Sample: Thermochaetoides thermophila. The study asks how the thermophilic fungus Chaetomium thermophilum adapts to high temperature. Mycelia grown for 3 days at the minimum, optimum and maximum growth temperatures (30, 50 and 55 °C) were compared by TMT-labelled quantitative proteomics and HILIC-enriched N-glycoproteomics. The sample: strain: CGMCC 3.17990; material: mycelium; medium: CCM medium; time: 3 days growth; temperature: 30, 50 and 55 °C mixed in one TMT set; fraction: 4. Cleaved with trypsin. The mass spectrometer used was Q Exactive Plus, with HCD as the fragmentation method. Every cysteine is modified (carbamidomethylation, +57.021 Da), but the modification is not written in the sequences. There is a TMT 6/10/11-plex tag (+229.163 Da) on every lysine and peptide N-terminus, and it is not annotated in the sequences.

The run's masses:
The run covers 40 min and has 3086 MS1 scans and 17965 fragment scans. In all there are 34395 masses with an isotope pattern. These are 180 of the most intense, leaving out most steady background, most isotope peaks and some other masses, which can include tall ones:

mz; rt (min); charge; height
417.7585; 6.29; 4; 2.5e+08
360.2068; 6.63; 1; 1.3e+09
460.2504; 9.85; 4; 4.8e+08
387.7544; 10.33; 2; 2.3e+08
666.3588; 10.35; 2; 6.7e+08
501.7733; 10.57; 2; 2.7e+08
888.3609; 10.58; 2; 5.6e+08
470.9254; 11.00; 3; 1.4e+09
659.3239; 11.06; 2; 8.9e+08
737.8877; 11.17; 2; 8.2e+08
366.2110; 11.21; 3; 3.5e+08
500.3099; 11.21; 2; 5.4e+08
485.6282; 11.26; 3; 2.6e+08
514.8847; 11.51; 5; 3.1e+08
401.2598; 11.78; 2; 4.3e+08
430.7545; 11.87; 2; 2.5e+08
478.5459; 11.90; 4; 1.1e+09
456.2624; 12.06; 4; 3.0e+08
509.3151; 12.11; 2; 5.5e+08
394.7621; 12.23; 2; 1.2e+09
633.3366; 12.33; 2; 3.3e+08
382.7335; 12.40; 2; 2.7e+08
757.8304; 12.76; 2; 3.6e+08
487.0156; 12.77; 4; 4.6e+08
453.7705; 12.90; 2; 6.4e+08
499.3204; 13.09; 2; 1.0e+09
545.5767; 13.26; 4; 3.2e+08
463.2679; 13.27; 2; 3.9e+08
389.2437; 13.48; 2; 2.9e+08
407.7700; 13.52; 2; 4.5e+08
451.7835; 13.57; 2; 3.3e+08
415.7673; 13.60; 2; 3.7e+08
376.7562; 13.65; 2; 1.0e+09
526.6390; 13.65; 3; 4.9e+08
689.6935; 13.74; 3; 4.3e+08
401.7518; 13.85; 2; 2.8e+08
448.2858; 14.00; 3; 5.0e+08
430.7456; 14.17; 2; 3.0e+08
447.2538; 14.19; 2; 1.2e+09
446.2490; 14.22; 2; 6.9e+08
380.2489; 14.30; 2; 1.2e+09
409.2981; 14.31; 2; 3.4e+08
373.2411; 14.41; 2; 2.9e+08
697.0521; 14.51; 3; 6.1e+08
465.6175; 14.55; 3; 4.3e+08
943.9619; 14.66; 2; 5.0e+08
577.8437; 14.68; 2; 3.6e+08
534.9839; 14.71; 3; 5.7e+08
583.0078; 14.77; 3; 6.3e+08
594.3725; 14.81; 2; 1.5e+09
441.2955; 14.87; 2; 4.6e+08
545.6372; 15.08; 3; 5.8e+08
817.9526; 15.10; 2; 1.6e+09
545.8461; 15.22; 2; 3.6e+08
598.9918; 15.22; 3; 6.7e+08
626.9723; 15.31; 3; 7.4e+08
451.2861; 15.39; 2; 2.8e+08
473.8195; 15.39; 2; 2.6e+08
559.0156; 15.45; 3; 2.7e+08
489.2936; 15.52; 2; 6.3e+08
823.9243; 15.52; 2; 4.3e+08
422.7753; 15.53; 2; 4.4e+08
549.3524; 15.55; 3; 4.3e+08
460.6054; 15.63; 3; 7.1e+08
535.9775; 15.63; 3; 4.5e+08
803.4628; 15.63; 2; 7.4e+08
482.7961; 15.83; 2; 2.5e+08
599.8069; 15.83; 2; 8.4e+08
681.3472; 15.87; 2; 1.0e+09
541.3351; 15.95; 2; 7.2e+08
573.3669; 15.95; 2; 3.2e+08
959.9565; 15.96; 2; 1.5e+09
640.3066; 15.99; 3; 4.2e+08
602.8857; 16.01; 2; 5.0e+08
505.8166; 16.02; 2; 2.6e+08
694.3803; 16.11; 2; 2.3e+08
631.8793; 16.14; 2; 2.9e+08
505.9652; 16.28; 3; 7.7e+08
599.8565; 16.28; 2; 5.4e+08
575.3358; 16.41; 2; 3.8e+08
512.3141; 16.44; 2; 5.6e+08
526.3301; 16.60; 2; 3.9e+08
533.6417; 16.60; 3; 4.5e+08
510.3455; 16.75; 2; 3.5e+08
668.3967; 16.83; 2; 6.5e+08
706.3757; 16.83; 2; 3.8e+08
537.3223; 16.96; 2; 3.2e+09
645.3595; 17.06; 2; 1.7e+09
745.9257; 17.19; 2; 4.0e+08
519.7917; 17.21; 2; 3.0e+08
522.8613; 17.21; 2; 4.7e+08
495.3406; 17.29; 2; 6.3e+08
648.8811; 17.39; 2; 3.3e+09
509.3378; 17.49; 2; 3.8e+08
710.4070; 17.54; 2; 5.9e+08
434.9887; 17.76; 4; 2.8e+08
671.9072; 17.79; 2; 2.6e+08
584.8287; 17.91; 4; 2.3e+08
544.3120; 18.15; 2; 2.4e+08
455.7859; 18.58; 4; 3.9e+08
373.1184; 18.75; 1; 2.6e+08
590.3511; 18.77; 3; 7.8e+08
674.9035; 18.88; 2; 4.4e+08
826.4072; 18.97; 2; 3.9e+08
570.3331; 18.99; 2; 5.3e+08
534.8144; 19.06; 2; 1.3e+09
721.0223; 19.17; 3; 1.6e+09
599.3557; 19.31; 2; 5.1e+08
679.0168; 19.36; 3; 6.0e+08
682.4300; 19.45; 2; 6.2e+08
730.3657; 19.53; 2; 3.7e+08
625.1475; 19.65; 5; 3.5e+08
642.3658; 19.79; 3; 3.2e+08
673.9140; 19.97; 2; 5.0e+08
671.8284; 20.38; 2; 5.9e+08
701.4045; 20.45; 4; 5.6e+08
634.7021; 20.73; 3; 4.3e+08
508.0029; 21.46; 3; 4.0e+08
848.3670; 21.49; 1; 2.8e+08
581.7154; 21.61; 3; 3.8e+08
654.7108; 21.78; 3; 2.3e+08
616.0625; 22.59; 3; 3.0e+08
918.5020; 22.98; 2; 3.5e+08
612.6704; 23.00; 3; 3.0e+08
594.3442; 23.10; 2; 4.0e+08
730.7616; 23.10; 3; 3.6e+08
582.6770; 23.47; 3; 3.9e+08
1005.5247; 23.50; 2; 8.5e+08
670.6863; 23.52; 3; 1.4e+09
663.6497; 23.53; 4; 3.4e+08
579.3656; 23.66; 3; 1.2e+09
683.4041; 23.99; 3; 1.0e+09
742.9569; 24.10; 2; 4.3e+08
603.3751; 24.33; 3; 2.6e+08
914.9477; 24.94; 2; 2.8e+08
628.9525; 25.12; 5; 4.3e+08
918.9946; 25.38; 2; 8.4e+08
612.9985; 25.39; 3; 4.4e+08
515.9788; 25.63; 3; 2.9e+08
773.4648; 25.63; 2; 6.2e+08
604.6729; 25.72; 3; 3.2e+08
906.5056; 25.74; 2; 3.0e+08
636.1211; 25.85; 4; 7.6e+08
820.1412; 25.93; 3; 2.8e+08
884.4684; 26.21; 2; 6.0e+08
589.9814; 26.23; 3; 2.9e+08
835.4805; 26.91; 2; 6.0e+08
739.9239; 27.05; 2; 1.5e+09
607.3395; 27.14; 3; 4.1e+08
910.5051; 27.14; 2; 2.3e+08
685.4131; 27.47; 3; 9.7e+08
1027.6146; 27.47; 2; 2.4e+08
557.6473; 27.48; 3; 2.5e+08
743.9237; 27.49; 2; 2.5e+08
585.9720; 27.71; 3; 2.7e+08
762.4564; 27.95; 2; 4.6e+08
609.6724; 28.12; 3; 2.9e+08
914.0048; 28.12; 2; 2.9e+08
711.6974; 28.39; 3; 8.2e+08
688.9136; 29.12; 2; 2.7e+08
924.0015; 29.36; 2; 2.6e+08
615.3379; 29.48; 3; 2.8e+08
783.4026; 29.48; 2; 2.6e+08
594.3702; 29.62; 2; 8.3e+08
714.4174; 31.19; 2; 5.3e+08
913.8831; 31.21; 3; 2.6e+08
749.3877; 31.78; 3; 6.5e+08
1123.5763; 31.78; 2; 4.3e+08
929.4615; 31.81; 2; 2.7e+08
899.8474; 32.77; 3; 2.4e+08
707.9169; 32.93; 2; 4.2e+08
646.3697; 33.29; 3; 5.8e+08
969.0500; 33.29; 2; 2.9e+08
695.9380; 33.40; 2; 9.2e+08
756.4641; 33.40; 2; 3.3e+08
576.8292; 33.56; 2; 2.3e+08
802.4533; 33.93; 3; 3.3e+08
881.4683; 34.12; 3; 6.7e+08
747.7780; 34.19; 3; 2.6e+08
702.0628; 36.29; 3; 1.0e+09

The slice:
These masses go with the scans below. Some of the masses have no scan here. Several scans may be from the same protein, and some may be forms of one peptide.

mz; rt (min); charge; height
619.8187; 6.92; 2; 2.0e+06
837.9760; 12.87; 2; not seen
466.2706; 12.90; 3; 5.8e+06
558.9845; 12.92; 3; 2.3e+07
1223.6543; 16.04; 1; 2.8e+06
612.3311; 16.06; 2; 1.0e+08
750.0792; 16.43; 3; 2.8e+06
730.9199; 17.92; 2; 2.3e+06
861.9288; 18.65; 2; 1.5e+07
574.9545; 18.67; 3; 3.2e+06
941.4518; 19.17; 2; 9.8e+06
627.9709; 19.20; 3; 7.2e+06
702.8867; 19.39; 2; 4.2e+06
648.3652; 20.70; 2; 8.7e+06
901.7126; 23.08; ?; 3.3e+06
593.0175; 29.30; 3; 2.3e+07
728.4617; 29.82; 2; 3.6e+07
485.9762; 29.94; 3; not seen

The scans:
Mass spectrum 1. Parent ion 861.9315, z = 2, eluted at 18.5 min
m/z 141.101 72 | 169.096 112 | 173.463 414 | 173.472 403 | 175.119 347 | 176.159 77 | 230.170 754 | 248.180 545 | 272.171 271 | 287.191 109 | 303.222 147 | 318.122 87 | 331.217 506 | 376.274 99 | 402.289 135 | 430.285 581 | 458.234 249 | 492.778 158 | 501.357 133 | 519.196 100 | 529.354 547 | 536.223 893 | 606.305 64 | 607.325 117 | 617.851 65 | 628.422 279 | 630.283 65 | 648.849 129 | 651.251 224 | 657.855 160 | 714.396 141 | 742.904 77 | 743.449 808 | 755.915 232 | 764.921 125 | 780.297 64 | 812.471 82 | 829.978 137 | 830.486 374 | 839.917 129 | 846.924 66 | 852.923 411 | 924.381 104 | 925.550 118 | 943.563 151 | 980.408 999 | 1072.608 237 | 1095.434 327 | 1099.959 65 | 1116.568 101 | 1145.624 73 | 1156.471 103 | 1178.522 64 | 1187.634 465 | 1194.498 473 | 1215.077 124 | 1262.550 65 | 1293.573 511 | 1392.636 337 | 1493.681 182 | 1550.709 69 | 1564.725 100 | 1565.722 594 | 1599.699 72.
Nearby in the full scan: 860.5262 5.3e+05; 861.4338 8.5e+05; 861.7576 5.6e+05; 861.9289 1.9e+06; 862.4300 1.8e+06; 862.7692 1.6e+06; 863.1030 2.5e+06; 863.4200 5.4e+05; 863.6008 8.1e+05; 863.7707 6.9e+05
Labelled peaks:
175.119 y1+ +R
536.223 y4+ +NSC
651.251 y5+ +D
780.297 y6+ +E
980.408 y8+ +SI
1095.434 y9+ +D
1194.498 y10+ +V
1293.573 y11+ +V
1392.636 y12+ +V
331.217 b1+ +T
430.285 b2+ +V
529.354 b3+ +V
628.422 b4+ +V
743.449 b5+ +D
830.486 b6+ +S
943.563 b7+ +I
1072.608 b8+ +E
1187.634 b9+ +D
318.122 y2-NH3+
519.196 y4-NH3+
812.471 b6-H2O+
925.550 b7-H2O+
303.222 a1+
402.289 a2+
501.357 a3+
852.923 p-H2O++
230.170 intact tag
Rank 1: TVVVDSIEDNSCR - 0.99
From: Lethal giant larvae (Lgl)-like C-terminal domain-containing protein (CTHT_0016850, G0S2D5, Chaetomium thermophilum)

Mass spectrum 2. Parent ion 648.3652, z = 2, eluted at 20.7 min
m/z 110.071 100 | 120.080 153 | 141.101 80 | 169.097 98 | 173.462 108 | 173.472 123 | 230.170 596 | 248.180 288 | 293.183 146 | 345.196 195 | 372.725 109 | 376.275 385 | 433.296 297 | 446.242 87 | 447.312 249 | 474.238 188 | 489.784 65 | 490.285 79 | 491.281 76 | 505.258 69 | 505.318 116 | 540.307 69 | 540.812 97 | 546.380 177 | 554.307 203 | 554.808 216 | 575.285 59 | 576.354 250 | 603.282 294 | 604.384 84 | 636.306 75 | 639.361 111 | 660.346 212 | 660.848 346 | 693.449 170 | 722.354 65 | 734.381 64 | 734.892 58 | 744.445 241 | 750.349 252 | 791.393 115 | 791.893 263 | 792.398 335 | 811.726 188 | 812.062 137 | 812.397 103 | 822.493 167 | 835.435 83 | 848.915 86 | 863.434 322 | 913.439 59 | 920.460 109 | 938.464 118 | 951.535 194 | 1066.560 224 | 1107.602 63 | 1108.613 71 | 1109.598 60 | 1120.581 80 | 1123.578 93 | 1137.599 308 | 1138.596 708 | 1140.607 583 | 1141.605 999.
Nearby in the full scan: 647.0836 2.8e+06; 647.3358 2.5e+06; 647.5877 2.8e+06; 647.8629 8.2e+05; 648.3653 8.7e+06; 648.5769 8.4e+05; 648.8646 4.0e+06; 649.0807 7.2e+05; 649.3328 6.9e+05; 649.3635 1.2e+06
Labelled peaks:
376.275 y1+ +K
433.296 y2+ +G
546.380 y3+ +L
693.449 y4+ +F
822.493 y5+ +E
951.535 y6+ +E
345.196 b1+ +D
474.238 b2+ +E
603.282 b3+ +E
750.349 b4+ +F
863.434 b5+ +L
920.460 b6+ +G
446.242 a2+
575.285 a3+
722.354 a4+
835.435 a5+
639.361 p-H2O++
120.080 immonium F
230.170 intact tag
Rank 1: DEEFLGK - 0.99
From: Glutathione synthetase (CTHT_0023990, G0S540, Chaetomium thermophilum)

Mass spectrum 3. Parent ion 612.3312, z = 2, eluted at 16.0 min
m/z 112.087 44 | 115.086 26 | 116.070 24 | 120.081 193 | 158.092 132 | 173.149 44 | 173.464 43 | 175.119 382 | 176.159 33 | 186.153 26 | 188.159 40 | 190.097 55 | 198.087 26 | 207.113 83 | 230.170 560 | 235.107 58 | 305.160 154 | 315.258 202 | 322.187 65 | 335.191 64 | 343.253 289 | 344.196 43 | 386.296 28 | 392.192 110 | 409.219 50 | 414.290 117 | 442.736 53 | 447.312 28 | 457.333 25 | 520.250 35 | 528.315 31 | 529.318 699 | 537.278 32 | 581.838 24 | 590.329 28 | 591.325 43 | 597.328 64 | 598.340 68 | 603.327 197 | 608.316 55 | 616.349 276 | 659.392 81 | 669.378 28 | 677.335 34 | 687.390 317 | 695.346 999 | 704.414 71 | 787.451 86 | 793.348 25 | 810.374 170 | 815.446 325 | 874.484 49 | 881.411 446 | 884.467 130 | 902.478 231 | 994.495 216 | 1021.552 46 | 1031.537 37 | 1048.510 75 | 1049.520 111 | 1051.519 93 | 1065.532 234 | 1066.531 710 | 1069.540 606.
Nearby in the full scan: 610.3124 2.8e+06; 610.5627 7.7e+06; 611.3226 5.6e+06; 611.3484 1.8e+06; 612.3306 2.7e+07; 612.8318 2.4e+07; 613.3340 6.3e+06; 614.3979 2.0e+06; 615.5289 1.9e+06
Labelled peaks:
175.119 y1+ +R
322.187 y2+ +F
409.219 y3+ +S
537.278 y4+ +Q
608.316 y5+ +A
695.346 y6+ +S
810.374 y7+ +D
881.411 y8+ +A
343.253 b1+ +L
414.290 b2+ +A
529.318 b3+ +D
616.349 b4+ +S
687.390 b5+ +A
815.446 b6+ +Q
902.478 b7+ +S
158.092 y1-NH3+
305.160 y2-NH3+
392.192 y3-NH3+
520.250 y4-NH3+
677.335 y6-H2O+
793.348 y7-NH3+
598.340 b4-H2O+
669.378 b5-H2O+
884.467 b7-H2O+
1031.537 b8-H2O+
315.258 a1+
386.296 a2+
659.392 a5+
787.451 a6+
874.484 a7+
603.327 p-H2O++
207.113 internal-SF-CO
235.107 internal-SF
112.087 immonium R-NH3
120.081 immonium F
230.170 intact tag
Rank 1: LADSAQSFR - 0.99
From: V-SNARE coiled-coil homology domain-containing protein (CTHT_0014800, G0S1U0, Chaetomium thermophilum)

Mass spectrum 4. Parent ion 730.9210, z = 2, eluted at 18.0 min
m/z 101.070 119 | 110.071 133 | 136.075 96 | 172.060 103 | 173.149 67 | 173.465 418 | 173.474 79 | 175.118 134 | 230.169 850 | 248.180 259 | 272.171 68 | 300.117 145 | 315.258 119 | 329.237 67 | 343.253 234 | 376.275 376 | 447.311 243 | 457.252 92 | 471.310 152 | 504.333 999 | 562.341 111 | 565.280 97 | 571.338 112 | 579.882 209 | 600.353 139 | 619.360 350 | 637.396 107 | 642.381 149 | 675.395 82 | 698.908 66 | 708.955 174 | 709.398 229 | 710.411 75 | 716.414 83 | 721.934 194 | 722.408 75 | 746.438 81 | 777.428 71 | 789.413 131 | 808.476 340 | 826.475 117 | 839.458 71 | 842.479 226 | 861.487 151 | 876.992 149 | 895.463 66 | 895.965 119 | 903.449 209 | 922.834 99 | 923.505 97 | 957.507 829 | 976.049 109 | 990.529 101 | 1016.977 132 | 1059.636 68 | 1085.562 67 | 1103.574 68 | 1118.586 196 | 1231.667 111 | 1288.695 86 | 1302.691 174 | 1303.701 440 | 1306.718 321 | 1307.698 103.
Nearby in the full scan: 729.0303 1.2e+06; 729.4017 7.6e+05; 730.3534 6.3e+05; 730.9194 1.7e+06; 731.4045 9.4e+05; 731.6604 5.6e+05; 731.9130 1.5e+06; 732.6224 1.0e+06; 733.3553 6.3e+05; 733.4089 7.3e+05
Labelled peaks:
376.275 y1+ +K
447.311 y2+ +A
504.333 y3+ +G
619.360 y4+ +D
861.487 y6+ +EL
990.529 y7+ +E
1118.586 y8+ +Q
343.253 b1+ +L
471.310 b2+ +Q
600.353 b3+ +E
842.479 b5+ +EL
957.507 b6+ +D
1085.562 b8+ +GA
315.258 a1+
722.408 p-NH3++
101.070 immonium Q
230.169 intact tag
Rank 1: LQEELDGAK - 0.99
From: V-SNARE coiled-coil homology domain-containing protein (CTHT_0014800, G0S1U0, Chaetomium thermophilum)

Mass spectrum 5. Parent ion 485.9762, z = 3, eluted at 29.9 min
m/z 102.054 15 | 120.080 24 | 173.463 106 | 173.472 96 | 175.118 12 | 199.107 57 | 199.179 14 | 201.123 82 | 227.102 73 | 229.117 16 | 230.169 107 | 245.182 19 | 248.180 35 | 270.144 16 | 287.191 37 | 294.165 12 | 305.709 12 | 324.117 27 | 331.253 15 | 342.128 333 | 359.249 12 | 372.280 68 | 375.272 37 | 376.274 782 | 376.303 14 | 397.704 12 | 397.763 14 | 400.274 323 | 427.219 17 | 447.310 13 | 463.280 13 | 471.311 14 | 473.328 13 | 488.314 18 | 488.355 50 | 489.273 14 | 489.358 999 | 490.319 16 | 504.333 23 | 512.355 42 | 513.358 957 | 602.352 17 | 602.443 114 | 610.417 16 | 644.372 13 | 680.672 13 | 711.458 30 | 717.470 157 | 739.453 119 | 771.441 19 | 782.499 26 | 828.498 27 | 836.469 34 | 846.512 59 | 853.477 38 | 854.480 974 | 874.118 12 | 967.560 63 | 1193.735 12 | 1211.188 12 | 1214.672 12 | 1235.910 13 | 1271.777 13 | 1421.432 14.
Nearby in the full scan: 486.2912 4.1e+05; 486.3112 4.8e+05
Labelled peaks:
376.274 y1+ +K
489.358 y2+ +L
245.182 y2++
602.443 y3+ +I
717.470 y4+ +D
846.512 y5+ +E
287.191 b1+ +G
400.274 b2+ +I
513.358 b3+ +L
610.417 b4+ +P
739.453 b5+ +E
854.480 b6+ +D
967.560 b7+ +I
359.249 y1-NH3+
828.498 y5-H2O+
463.280 y6-H2O++
836.469 b6-H2O+
372.280 a2+
711.458 a5+
199.107 internal-PE-CO
201.123 internal-DI-CO
227.102 internal-PE
229.117 internal-DI
324.117 internal-PED-H2O
342.128 internal-PED
102.054 immonium E
230.169 intact tag
Rank 1: GILPEDILK - 0.99
From: Xanthine phosphoribosyltransferase-like protein (CTHT_0044900, G0S983, Chaetomium thermophilum)

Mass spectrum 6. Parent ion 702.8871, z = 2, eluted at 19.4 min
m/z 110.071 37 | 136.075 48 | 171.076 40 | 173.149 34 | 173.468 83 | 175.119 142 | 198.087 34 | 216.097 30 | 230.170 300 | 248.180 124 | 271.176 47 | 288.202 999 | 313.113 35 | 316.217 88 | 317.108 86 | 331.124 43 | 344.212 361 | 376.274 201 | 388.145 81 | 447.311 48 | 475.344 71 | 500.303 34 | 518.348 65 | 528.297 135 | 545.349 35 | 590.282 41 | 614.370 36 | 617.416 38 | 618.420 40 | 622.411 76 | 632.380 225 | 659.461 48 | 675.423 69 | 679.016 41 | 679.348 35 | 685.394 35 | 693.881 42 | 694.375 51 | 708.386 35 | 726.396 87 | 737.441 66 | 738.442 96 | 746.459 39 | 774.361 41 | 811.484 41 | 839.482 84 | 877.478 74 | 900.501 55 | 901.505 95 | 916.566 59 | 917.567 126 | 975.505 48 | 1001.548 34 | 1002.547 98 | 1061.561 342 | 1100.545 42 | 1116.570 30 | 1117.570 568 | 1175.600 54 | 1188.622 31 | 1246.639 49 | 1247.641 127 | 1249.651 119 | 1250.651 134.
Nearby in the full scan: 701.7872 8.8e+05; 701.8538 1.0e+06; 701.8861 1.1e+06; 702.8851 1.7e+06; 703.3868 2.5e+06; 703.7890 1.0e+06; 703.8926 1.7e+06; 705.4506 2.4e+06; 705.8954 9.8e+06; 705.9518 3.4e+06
Labelled peaks:
175.119 y1+ +R
288.202 y2+ +I
877.478 y7+
1061.561 y9+ +PS
344.212 b1+ +N
528.297 b3+ +PS
726.396 b5+ +PT
839.482 b6+ +I
1002.547 b7+ +Y
1117.570 b8+ +D
271.176 y2-NH3+
708.386 b5-H2O+
1100.545 b8-NH3+
316.217 a1+
500.303 a3+
811.484 a6+
693.881 p-H2O++
694.375 p-NH3++
590.282 internal-PTIYD
136.075 immonium Y
230.170 intact tag
Rank 1: NPSPTIYDIR - 0.99
From: DM2 domain-containing protein (CTHT_0007300, G0RYN3, Chaetomium thermophilum)

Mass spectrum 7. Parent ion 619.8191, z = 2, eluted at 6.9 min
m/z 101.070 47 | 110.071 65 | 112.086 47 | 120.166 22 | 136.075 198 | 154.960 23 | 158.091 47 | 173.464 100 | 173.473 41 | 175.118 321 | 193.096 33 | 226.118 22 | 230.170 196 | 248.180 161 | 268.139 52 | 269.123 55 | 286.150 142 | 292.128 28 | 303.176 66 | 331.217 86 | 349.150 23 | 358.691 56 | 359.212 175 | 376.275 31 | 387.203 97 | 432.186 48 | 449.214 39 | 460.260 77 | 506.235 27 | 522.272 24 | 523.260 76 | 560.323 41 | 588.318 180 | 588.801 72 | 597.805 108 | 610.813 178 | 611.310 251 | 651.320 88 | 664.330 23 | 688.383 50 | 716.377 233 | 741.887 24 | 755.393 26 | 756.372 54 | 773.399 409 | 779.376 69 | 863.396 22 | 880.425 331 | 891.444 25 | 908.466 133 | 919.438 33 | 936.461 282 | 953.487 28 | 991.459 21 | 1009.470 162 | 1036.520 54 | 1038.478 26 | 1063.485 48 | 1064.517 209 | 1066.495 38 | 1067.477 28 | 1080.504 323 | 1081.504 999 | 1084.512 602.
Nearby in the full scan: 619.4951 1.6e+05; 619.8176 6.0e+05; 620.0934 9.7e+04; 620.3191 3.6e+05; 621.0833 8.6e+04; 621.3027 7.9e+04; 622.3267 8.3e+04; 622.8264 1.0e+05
Labelled peaks:
175.118 y1+ +R
303.176 y2+ +Q
523.260 y4+ +GY
651.320 y5+ +Q
779.376 y6+ +Q
880.425 y7+ +T
359.212 b1+ +E
460.260 b2+ +T
588.318 b3+ +Q
716.377 b4+ +Q
773.399 b5+ +G
936.461 b6+ +Y
1064.517 b7+ +Q
158.091 y1-NH3+
286.150 y2-NH3+
449.214 y3-NH3+
506.235 y4-NH3+
863.396 y7-NH3+
755.393 b5-H2O+
756.372 b5-NH3+
919.438 b6-NH3+
331.217 a1+
560.323 a3+
688.383 a4+
908.466 a6+
1036.520 a7+
610.813 p-H2O++
611.310 p-NH3++
292.128 internal-YQ
349.150 internal-QGY
101.070 immonium Q
112.086 immonium R-NH3
136.075 immonium Y
230.170 intact tag
Rank 1: ETQQGYQR - 0.99
From: Lethal giant larvae (Lgl)-like C-terminal domain-containing protein (CTHT_0016850, G0S2D5, Chaetomium thermophilum)

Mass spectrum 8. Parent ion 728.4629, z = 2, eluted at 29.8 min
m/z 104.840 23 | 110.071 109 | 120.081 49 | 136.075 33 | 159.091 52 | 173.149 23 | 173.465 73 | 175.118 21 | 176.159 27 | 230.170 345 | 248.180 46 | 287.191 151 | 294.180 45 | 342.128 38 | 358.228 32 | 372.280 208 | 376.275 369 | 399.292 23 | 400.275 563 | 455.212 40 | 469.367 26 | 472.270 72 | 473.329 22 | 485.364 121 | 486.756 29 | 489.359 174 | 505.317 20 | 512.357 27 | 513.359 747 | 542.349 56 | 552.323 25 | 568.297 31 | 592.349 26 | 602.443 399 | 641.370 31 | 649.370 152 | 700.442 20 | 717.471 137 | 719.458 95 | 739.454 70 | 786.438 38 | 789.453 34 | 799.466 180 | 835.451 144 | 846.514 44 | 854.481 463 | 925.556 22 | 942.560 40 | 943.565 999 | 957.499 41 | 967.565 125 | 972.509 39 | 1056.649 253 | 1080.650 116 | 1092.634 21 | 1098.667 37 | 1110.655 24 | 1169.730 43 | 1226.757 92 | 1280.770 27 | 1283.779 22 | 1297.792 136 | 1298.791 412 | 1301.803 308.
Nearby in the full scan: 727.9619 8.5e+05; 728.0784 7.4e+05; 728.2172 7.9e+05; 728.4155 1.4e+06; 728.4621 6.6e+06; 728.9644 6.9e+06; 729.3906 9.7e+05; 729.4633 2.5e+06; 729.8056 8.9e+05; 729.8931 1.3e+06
The same neutral mass as scan 5, in a different charge state and at about the same time. Recurring here: scan 5's b5+, b6+, b7+, y1+, y2+, y3+, y4+ and y5+.
Labelled peaks:
376.275 y1+ +K
489.359 y2+ +L
602.443 y3+ +I
717.471 y4+ +D
846.514 y5+ +E
943.565 y6+ +P
1056.649 y7+ +L
1169.730 y8+ +I
287.191 b1+ +G
400.275 b2+ +I
513.359 b3+ +L
739.454 b5+ +PE
854.481 b6+ +D
967.565 b7+ +I
1080.650 b8+ +L
700.442 y4-NH3+
925.556 y6-H2O+
372.280 a2+
485.364 a3+
719.458 p-H2O++
342.128 internal-PED
455.212 internal-LPED
568.297 internal-PEDIL
230.170 intact tag
Rank 1: GILPEDILK - 0.99
From: Xanthine phosphoribosyltransferase-like protein (CTHT_0044900, G0S983, Chaetomium thermophilum)

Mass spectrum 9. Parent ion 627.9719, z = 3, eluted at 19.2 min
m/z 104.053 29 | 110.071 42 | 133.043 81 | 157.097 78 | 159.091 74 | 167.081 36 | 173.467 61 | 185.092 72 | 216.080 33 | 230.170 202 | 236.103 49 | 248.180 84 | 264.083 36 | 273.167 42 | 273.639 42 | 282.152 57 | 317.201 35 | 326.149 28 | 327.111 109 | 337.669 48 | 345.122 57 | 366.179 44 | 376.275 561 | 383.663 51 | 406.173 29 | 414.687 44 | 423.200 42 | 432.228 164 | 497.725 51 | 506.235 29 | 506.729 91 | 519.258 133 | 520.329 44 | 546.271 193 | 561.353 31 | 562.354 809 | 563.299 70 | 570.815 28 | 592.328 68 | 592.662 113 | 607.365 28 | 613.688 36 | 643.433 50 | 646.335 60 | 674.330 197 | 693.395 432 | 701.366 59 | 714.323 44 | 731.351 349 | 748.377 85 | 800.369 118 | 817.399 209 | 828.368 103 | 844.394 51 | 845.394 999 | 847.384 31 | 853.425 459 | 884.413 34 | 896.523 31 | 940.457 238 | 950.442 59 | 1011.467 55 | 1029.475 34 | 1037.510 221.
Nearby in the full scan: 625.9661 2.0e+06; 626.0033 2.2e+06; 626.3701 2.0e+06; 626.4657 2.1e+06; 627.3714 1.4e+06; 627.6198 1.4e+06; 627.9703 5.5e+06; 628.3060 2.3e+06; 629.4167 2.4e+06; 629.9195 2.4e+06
Labelled peaks:
376.275 y1+ +K
562.354 y2+ +W
693.395 y3+ +M
853.425 y4+ +C
940.457 y5+ +S
1037.510 y6+ +P
519.258 y6++
317.201 b1+ +S
432.228 b2+ +D
546.271 b3+ +N
674.330 b4+ +Q
731.351 b5+ +G
845.394 b6+ +N
1029.475 b8+ +PS
273.167 y2-NH3++
714.323 b5-NH3+
828.368 b6-NH3+
1011.467 b8-H2O+
646.335 a4+
817.399 a6+
157.097 internal-PS-CO
167.081 internal-PS-H2O
185.092 internal-PS
327.111 internal-PSC-H2O
345.122 internal-PSC
104.053 immonium M
133.043 immonium C(cam)
159.091 immonium W
230.170 intact tag
Rank 1: SDNQGNPSCMWK - 0.99
From: Extracellular membrane protein CFEM domain-containing protein (CTHT_0031250, G0S4J7, Chaetomium thermophilum)

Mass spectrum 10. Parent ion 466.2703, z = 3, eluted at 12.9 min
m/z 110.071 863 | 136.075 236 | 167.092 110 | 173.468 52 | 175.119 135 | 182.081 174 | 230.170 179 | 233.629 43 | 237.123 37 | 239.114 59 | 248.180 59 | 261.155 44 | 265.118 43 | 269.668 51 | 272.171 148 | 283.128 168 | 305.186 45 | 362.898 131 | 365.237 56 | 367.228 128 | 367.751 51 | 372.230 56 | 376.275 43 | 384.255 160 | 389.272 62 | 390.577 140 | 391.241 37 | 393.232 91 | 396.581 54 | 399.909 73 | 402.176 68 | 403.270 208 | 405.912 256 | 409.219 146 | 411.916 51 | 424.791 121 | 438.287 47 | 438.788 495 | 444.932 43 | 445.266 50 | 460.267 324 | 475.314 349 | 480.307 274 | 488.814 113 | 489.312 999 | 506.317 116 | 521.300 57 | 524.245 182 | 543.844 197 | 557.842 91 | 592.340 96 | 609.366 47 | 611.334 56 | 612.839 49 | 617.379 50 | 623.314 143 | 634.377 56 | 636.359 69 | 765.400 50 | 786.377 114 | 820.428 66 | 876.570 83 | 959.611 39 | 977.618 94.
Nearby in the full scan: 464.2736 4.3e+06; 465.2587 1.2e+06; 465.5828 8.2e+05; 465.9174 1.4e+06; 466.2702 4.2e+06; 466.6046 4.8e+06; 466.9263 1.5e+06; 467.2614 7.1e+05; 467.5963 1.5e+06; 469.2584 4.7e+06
Labelled peaks:
182.081 y1+ +Y
283.128 y2+ +T
367.751 b2++ +KF
403.270 b3++ +A
876.570 b4+ +A
438.788 b4++
977.618 b5+ +T
489.312 b5++
557.842 b6++ +H
265.118 y2-H2O+
402.176 y3-H2O+
959.611 b5-H2O+
480.307 b5-H2O++
460.267 p-H2O+++
239.114 internal-TH
110.071 immonium H
136.075 immonium Y
230.170 intact tag
Rank 1: KFAATHTY - 0.98
From: L-arabinitol 4-dehydrogenase (CTHT_0073860, G0SHY8, Chaetomium thermophilum)

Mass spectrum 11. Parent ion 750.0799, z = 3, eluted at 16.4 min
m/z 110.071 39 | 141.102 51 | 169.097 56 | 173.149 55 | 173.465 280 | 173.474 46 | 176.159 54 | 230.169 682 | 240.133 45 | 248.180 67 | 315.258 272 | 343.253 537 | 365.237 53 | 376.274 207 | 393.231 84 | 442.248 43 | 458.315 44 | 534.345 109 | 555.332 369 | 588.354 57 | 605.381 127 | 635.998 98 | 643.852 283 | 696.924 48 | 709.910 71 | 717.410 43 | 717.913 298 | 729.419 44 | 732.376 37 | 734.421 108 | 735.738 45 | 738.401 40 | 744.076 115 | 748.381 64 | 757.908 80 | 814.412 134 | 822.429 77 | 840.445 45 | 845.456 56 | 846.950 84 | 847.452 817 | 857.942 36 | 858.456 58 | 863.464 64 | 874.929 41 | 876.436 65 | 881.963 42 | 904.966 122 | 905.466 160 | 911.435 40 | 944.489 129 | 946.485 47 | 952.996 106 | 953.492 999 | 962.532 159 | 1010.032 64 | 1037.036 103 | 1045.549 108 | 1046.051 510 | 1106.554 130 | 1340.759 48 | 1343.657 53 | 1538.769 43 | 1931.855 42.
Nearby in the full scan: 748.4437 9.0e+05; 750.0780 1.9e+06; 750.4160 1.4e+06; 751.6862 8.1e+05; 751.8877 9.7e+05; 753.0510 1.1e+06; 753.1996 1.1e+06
Labelled peaks:
376.274 y1+ +K
534.345 y3+ +GT
605.381 y4+ +A
734.421 y5+ +E
863.464 y6+ +E
962.532 y7+ +V
717.913 y9++ +KD
847.452 y12++ +SGD
904.966 y13++ +N[Deamidated]
953.492 y14++ +P
635.998 y14+++
343.253 b1+ +L
555.332 b3+ +PN[Deamidated]
814.412 b6+ +SGD
643.852 b8++ +KD
757.908 b10++ +VE
822.429 b11++ +E
857.942 b12++ +A
588.354 y4-NH3+
845.456 y6-H2O+
944.489 y14-H2O++
315.258 a1+
744.076 p-H2O+++
230.169 intact tag
905.466 y13++ isotope
Rank 1: LPN[Deamidated]SGDKDVEEAGTK - 0.99
From: Xanthine phosphoribosyltransferase-like protein (CTHT_0044900, G0S983, Chaetomium thermophilum)

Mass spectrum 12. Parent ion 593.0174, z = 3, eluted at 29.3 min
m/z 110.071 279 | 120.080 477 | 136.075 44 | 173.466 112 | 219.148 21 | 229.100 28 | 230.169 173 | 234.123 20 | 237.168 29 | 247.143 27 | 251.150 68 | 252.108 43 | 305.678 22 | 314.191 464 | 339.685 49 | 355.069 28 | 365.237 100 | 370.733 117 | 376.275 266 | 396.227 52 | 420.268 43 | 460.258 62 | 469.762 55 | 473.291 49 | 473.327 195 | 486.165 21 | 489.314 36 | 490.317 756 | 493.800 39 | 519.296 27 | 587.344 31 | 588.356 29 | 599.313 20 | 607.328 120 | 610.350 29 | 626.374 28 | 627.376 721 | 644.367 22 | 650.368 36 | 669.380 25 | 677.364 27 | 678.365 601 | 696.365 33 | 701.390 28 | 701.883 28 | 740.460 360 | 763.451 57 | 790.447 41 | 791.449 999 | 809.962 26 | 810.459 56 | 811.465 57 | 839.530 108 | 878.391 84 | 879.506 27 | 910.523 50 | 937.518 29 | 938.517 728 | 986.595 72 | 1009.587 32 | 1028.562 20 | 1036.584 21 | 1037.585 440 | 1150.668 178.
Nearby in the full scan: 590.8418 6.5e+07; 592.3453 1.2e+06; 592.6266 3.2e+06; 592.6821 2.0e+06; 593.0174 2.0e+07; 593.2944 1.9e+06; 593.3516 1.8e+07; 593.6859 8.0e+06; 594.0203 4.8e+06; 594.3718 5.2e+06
Labelled peaks:
376.275 y1+ +K
490.317 y2+ +N
627.376 y3+ +H
314.191 y3++
740.460 y4+ +L
370.733 y4++
839.530 y5+ +V
420.268 y5++
986.595 y6+ +F
493.800 y6++
460.258 b2+ +TE
607.328 b3+ +F
678.365 b4+ +A
791.449 b5+ +I
938.517 b6+ +F
1037.585 b7+ +V
1150.668 b8+ +L
644.367 b9++ +H
701.390 b10++ +N
473.291 y2-NH3+
610.350 y3-NH3+
305.678 y3-NH3++
650.368 a4+
763.451 a5+
910.523 a6+
1009.587 a7+
587.344 p-NH3+++
219.148 internal-FV-CO
247.143 internal-FV
251.150 internal-LH
252.108 internal-HN
110.071 immonium H
120.080 immonium F
230.169 intact tag
Rank 1: TEFAIFVLHNK - 0.99
From: Xanthine phosphoribosyltransferase-like protein (CTHT_0044900, G0S983, Chaetomium thermophilum)

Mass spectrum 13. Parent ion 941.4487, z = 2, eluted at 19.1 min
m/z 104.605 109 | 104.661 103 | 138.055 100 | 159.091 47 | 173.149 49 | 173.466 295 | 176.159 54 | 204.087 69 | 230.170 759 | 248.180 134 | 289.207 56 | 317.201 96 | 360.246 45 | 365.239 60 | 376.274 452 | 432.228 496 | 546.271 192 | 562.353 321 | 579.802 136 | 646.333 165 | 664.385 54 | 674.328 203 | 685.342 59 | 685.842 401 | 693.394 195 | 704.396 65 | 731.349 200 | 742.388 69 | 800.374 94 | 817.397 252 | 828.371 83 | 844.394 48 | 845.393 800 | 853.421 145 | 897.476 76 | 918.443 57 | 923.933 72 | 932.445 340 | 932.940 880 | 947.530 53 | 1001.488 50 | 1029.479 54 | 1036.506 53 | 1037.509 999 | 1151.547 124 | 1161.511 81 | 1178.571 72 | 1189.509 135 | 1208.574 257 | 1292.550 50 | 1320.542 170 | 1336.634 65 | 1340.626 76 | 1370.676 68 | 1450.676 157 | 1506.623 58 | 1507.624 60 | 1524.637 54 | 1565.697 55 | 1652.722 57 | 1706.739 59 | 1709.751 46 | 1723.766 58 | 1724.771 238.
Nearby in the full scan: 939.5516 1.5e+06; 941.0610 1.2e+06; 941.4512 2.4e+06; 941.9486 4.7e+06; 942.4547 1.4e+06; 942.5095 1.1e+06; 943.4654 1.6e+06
Same neutral mass as scan 9, at another charge and at about the same time. The peaks in common include scan 9's b5+, b6+, b8+, y1+, y2+, y3+, y4+ and y6+.
Labelled peaks:
376.274 y1+ +K
562.353 y2+ +W
693.394 y3+ +M
853.421 y4+ +C
1037.509 y6+ +PS
1151.547 y7+ +N
1208.574 y8+ +G
1336.634 y9+ +Q
1450.676 y10+ +N
1565.697 y11+ +D
317.201 b1+ +S
432.228 b2+ +D
546.271 b3+ +N
674.328 b4+ +Q
731.349 b5+ +G
845.393 b6+ +N
1029.479 b8+ +PS
1189.509 b9+ +C
1320.542 b10+ +M
1506.623 b11+ +W
828.371 b6-NH3+
289.207 a1+
646.333 a4+
817.397 a6+
1001.488 a8+
1161.511 a9+
1292.550 a10+
932.445 p-H2O++
932.940 p-NH3++
159.091 immonium W
230.170 intact tag
1507.624 b11+ isotope
Rank 1: SDNQGNPSCMWK - 0.99
From: Extracellular membrane protein CFEM domain-containing protein (CTHT_0031250, G0S4J7, Chaetomium thermophilum)

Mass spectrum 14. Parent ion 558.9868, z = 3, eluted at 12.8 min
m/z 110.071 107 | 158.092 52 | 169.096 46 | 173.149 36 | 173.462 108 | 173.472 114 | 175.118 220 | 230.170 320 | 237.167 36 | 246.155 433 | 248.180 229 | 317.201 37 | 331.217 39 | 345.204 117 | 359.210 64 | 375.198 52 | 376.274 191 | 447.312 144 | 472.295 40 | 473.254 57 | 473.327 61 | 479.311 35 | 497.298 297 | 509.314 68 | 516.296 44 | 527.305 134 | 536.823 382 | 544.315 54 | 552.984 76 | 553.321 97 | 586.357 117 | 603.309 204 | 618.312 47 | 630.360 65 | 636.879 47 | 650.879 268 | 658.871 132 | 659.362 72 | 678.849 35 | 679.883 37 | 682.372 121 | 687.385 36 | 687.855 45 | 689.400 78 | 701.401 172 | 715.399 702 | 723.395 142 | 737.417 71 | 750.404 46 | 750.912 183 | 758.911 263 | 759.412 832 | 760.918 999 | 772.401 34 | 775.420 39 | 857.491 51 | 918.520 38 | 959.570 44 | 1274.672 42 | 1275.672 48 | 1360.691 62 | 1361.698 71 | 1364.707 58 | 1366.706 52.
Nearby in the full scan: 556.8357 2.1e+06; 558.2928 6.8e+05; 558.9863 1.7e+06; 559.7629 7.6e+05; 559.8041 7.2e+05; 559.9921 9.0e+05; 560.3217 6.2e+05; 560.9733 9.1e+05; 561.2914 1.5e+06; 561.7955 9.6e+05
Labelled peaks:
175.118 y1+ +R
246.155 y2+ +A
375.198 y3+ +E
603.309 y5+ +VE
658.871 y9++
359.210 b1+ +E
472.295 b2+ +L
479.311 b4++ +QK
536.823 b5++ +D
586.357 b6++ +V
650.879 b7++ +E
715.399 b8++ +E
750.912 b9++ +A
158.092 y1-NH3+
331.217 a1+
552.984 p-H2O+++
701.401 internal-KDVE
230.170 intact tag
553.321 p-H2O+++ isotope
Rank 1: ELQKDVEEAR - 0.99
From: Xanthine phosphoribosyltransferase-like protein (CTHT_0044900, G0S983, Chaetomium thermophilum)

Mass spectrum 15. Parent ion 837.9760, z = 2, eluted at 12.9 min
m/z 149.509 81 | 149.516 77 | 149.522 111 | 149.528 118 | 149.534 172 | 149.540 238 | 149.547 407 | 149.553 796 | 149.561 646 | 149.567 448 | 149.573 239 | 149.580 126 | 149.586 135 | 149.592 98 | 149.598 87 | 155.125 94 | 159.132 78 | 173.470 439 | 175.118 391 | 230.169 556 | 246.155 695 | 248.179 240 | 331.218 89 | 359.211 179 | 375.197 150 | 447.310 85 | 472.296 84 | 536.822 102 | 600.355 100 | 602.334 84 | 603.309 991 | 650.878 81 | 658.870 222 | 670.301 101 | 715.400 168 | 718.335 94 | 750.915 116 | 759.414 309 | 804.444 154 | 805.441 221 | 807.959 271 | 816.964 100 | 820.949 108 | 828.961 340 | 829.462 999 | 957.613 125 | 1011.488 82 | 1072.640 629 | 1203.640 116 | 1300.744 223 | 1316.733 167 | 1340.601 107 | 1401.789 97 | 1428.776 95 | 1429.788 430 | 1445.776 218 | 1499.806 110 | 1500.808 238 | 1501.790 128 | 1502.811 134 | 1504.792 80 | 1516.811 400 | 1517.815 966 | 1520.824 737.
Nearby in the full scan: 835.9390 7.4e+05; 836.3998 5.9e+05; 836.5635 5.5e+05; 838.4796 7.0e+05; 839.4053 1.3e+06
The same neutral mass as scan 14, in a different charge state and at about the same time. The peaks in common include scan 14's b7++, b8++, b9++, y1+, y2+, y3+, y5+ and y9++.
Labelled peaks:
175.118 y1+ +R
246.155 y2+ +A
375.197 y3+ +E
603.309 y5+ +VE
718.335 y6+ +D
1203.640 y8+ +QK
602.334 y8++
1316.733 y9+ +L
658.870 y9++
359.211 b1+ +E
472.296 b2+ +L
600.355 b3+ +Q
957.613 b4+ +K
1072.640 b5+ +D
536.822 b5++
1300.744 b7+ +VE
650.878 b7++
1429.788 b8+ +E
715.400 b8++
1500.808 b9+ +A
750.915 b9++
331.218 a1+
1401.789 a8+
828.961 p-H2O++
829.462 p-NH3++
230.169 intact tag
Rank 1: ELQKDVEEAR - 0.99
From: Xanthine phosphoribosyltransferase-like protein (CTHT_0044900, G0S983, Chaetomium thermophilum)

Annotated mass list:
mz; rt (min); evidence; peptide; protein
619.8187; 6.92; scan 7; ETQQGYQR; Lethal giant larvae (Lgl)-like C-terminal domain-containing protein (G0S2D5)
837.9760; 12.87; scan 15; ELQKDVEEAR; Xanthine phosphoribosyltransferase-like protein (G0S983)
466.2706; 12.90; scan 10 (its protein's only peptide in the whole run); KFAATHTY; L-arabinitol 4-dehydrogenase (G0SHY8) (rests on one peptide)
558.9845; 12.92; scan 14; ELQKDVEEAR; Xanthine phosphoribosyltransferase-like protein (G0S983)
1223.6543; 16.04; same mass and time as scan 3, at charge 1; LADSAQSFR; V-SNARE coiled-coil homology domain-containing protein (G0S1U0)
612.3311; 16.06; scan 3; LADSAQSFR; V-SNARE coiled-coil homology domain-containing protein (G0S1U0)
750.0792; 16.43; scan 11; LPN[Deamidated]SGDKDVEEAGTK; Xanthine phosphoribosyltransferase-like protein (G0S983)
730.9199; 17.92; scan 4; LQEELDGAK; V-SNARE coiled-coil homology domain-containing protein (G0S1U0)
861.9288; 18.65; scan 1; TVVVDSIEDNSCR; Lethal giant larvae (Lgl)-like C-terminal domain-containing protein (G0S2D5)
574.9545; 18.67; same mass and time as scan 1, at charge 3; TVVVDSIEDNSCR; Lethal giant larvae (Lgl)-like C-terminal domain-containing protein (G0S2D5)
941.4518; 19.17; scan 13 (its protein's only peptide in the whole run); SDNQGNPSCMWK; Extracellular membrane protein CFEM domain-containing protein (G0S4J7) (rests on one peptide)
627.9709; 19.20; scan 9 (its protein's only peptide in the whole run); SDNQGNPSCMWK; Extracellular membrane protein CFEM domain-containing protein (G0S4J7) (rests on one peptide)
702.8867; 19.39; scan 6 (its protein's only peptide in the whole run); NPSPTIYDIR; DM2 domain-containing protein (G0RYN3) (rests on one peptide)
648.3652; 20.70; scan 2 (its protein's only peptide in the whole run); DEEFLGK; Glutathione synthetase (G0S540) (rests on one peptide)
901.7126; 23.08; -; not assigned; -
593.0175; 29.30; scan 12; TEFAIFVLHNK; Xanthine phosphoribosyltransferase-like protein (G0S983)
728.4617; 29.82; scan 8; GILPEDILK; Xanthine phosphoribosyltransferase-like protein (G0S983)
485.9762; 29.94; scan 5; GILPEDILK; Xanthine phosphoribosyltransferase-like protein (G0S983)

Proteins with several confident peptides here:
- Scans 1 and 7: 2 peptides of Lethal giant larvae (Lgl)-like C-terminal domain-containing protein (CTHT_0016850, G0S2D5, Chaetomium thermophilum). These scans cover residues 300-312 and 917-924 of its 1065 residues.
- Scans 3 and 4: 2 peptides of V-SNARE coiled-coil homology domain-containing protein (CTHT_0014800, G0S1U0, Chaetomium thermophilum). These scans cover residues 28-36 and 63-71 of its 115 residues.
- Scans 5, 8, 11, 12, 14 and 15: 4 peptides of Xanthine phosphoribosyltransferase-like protein (CTHT_0044900, G0S983, Chaetomium thermophilum). These scans cover residues 71-85, 127-136, 145-155 and 161-169 of its 208 residues.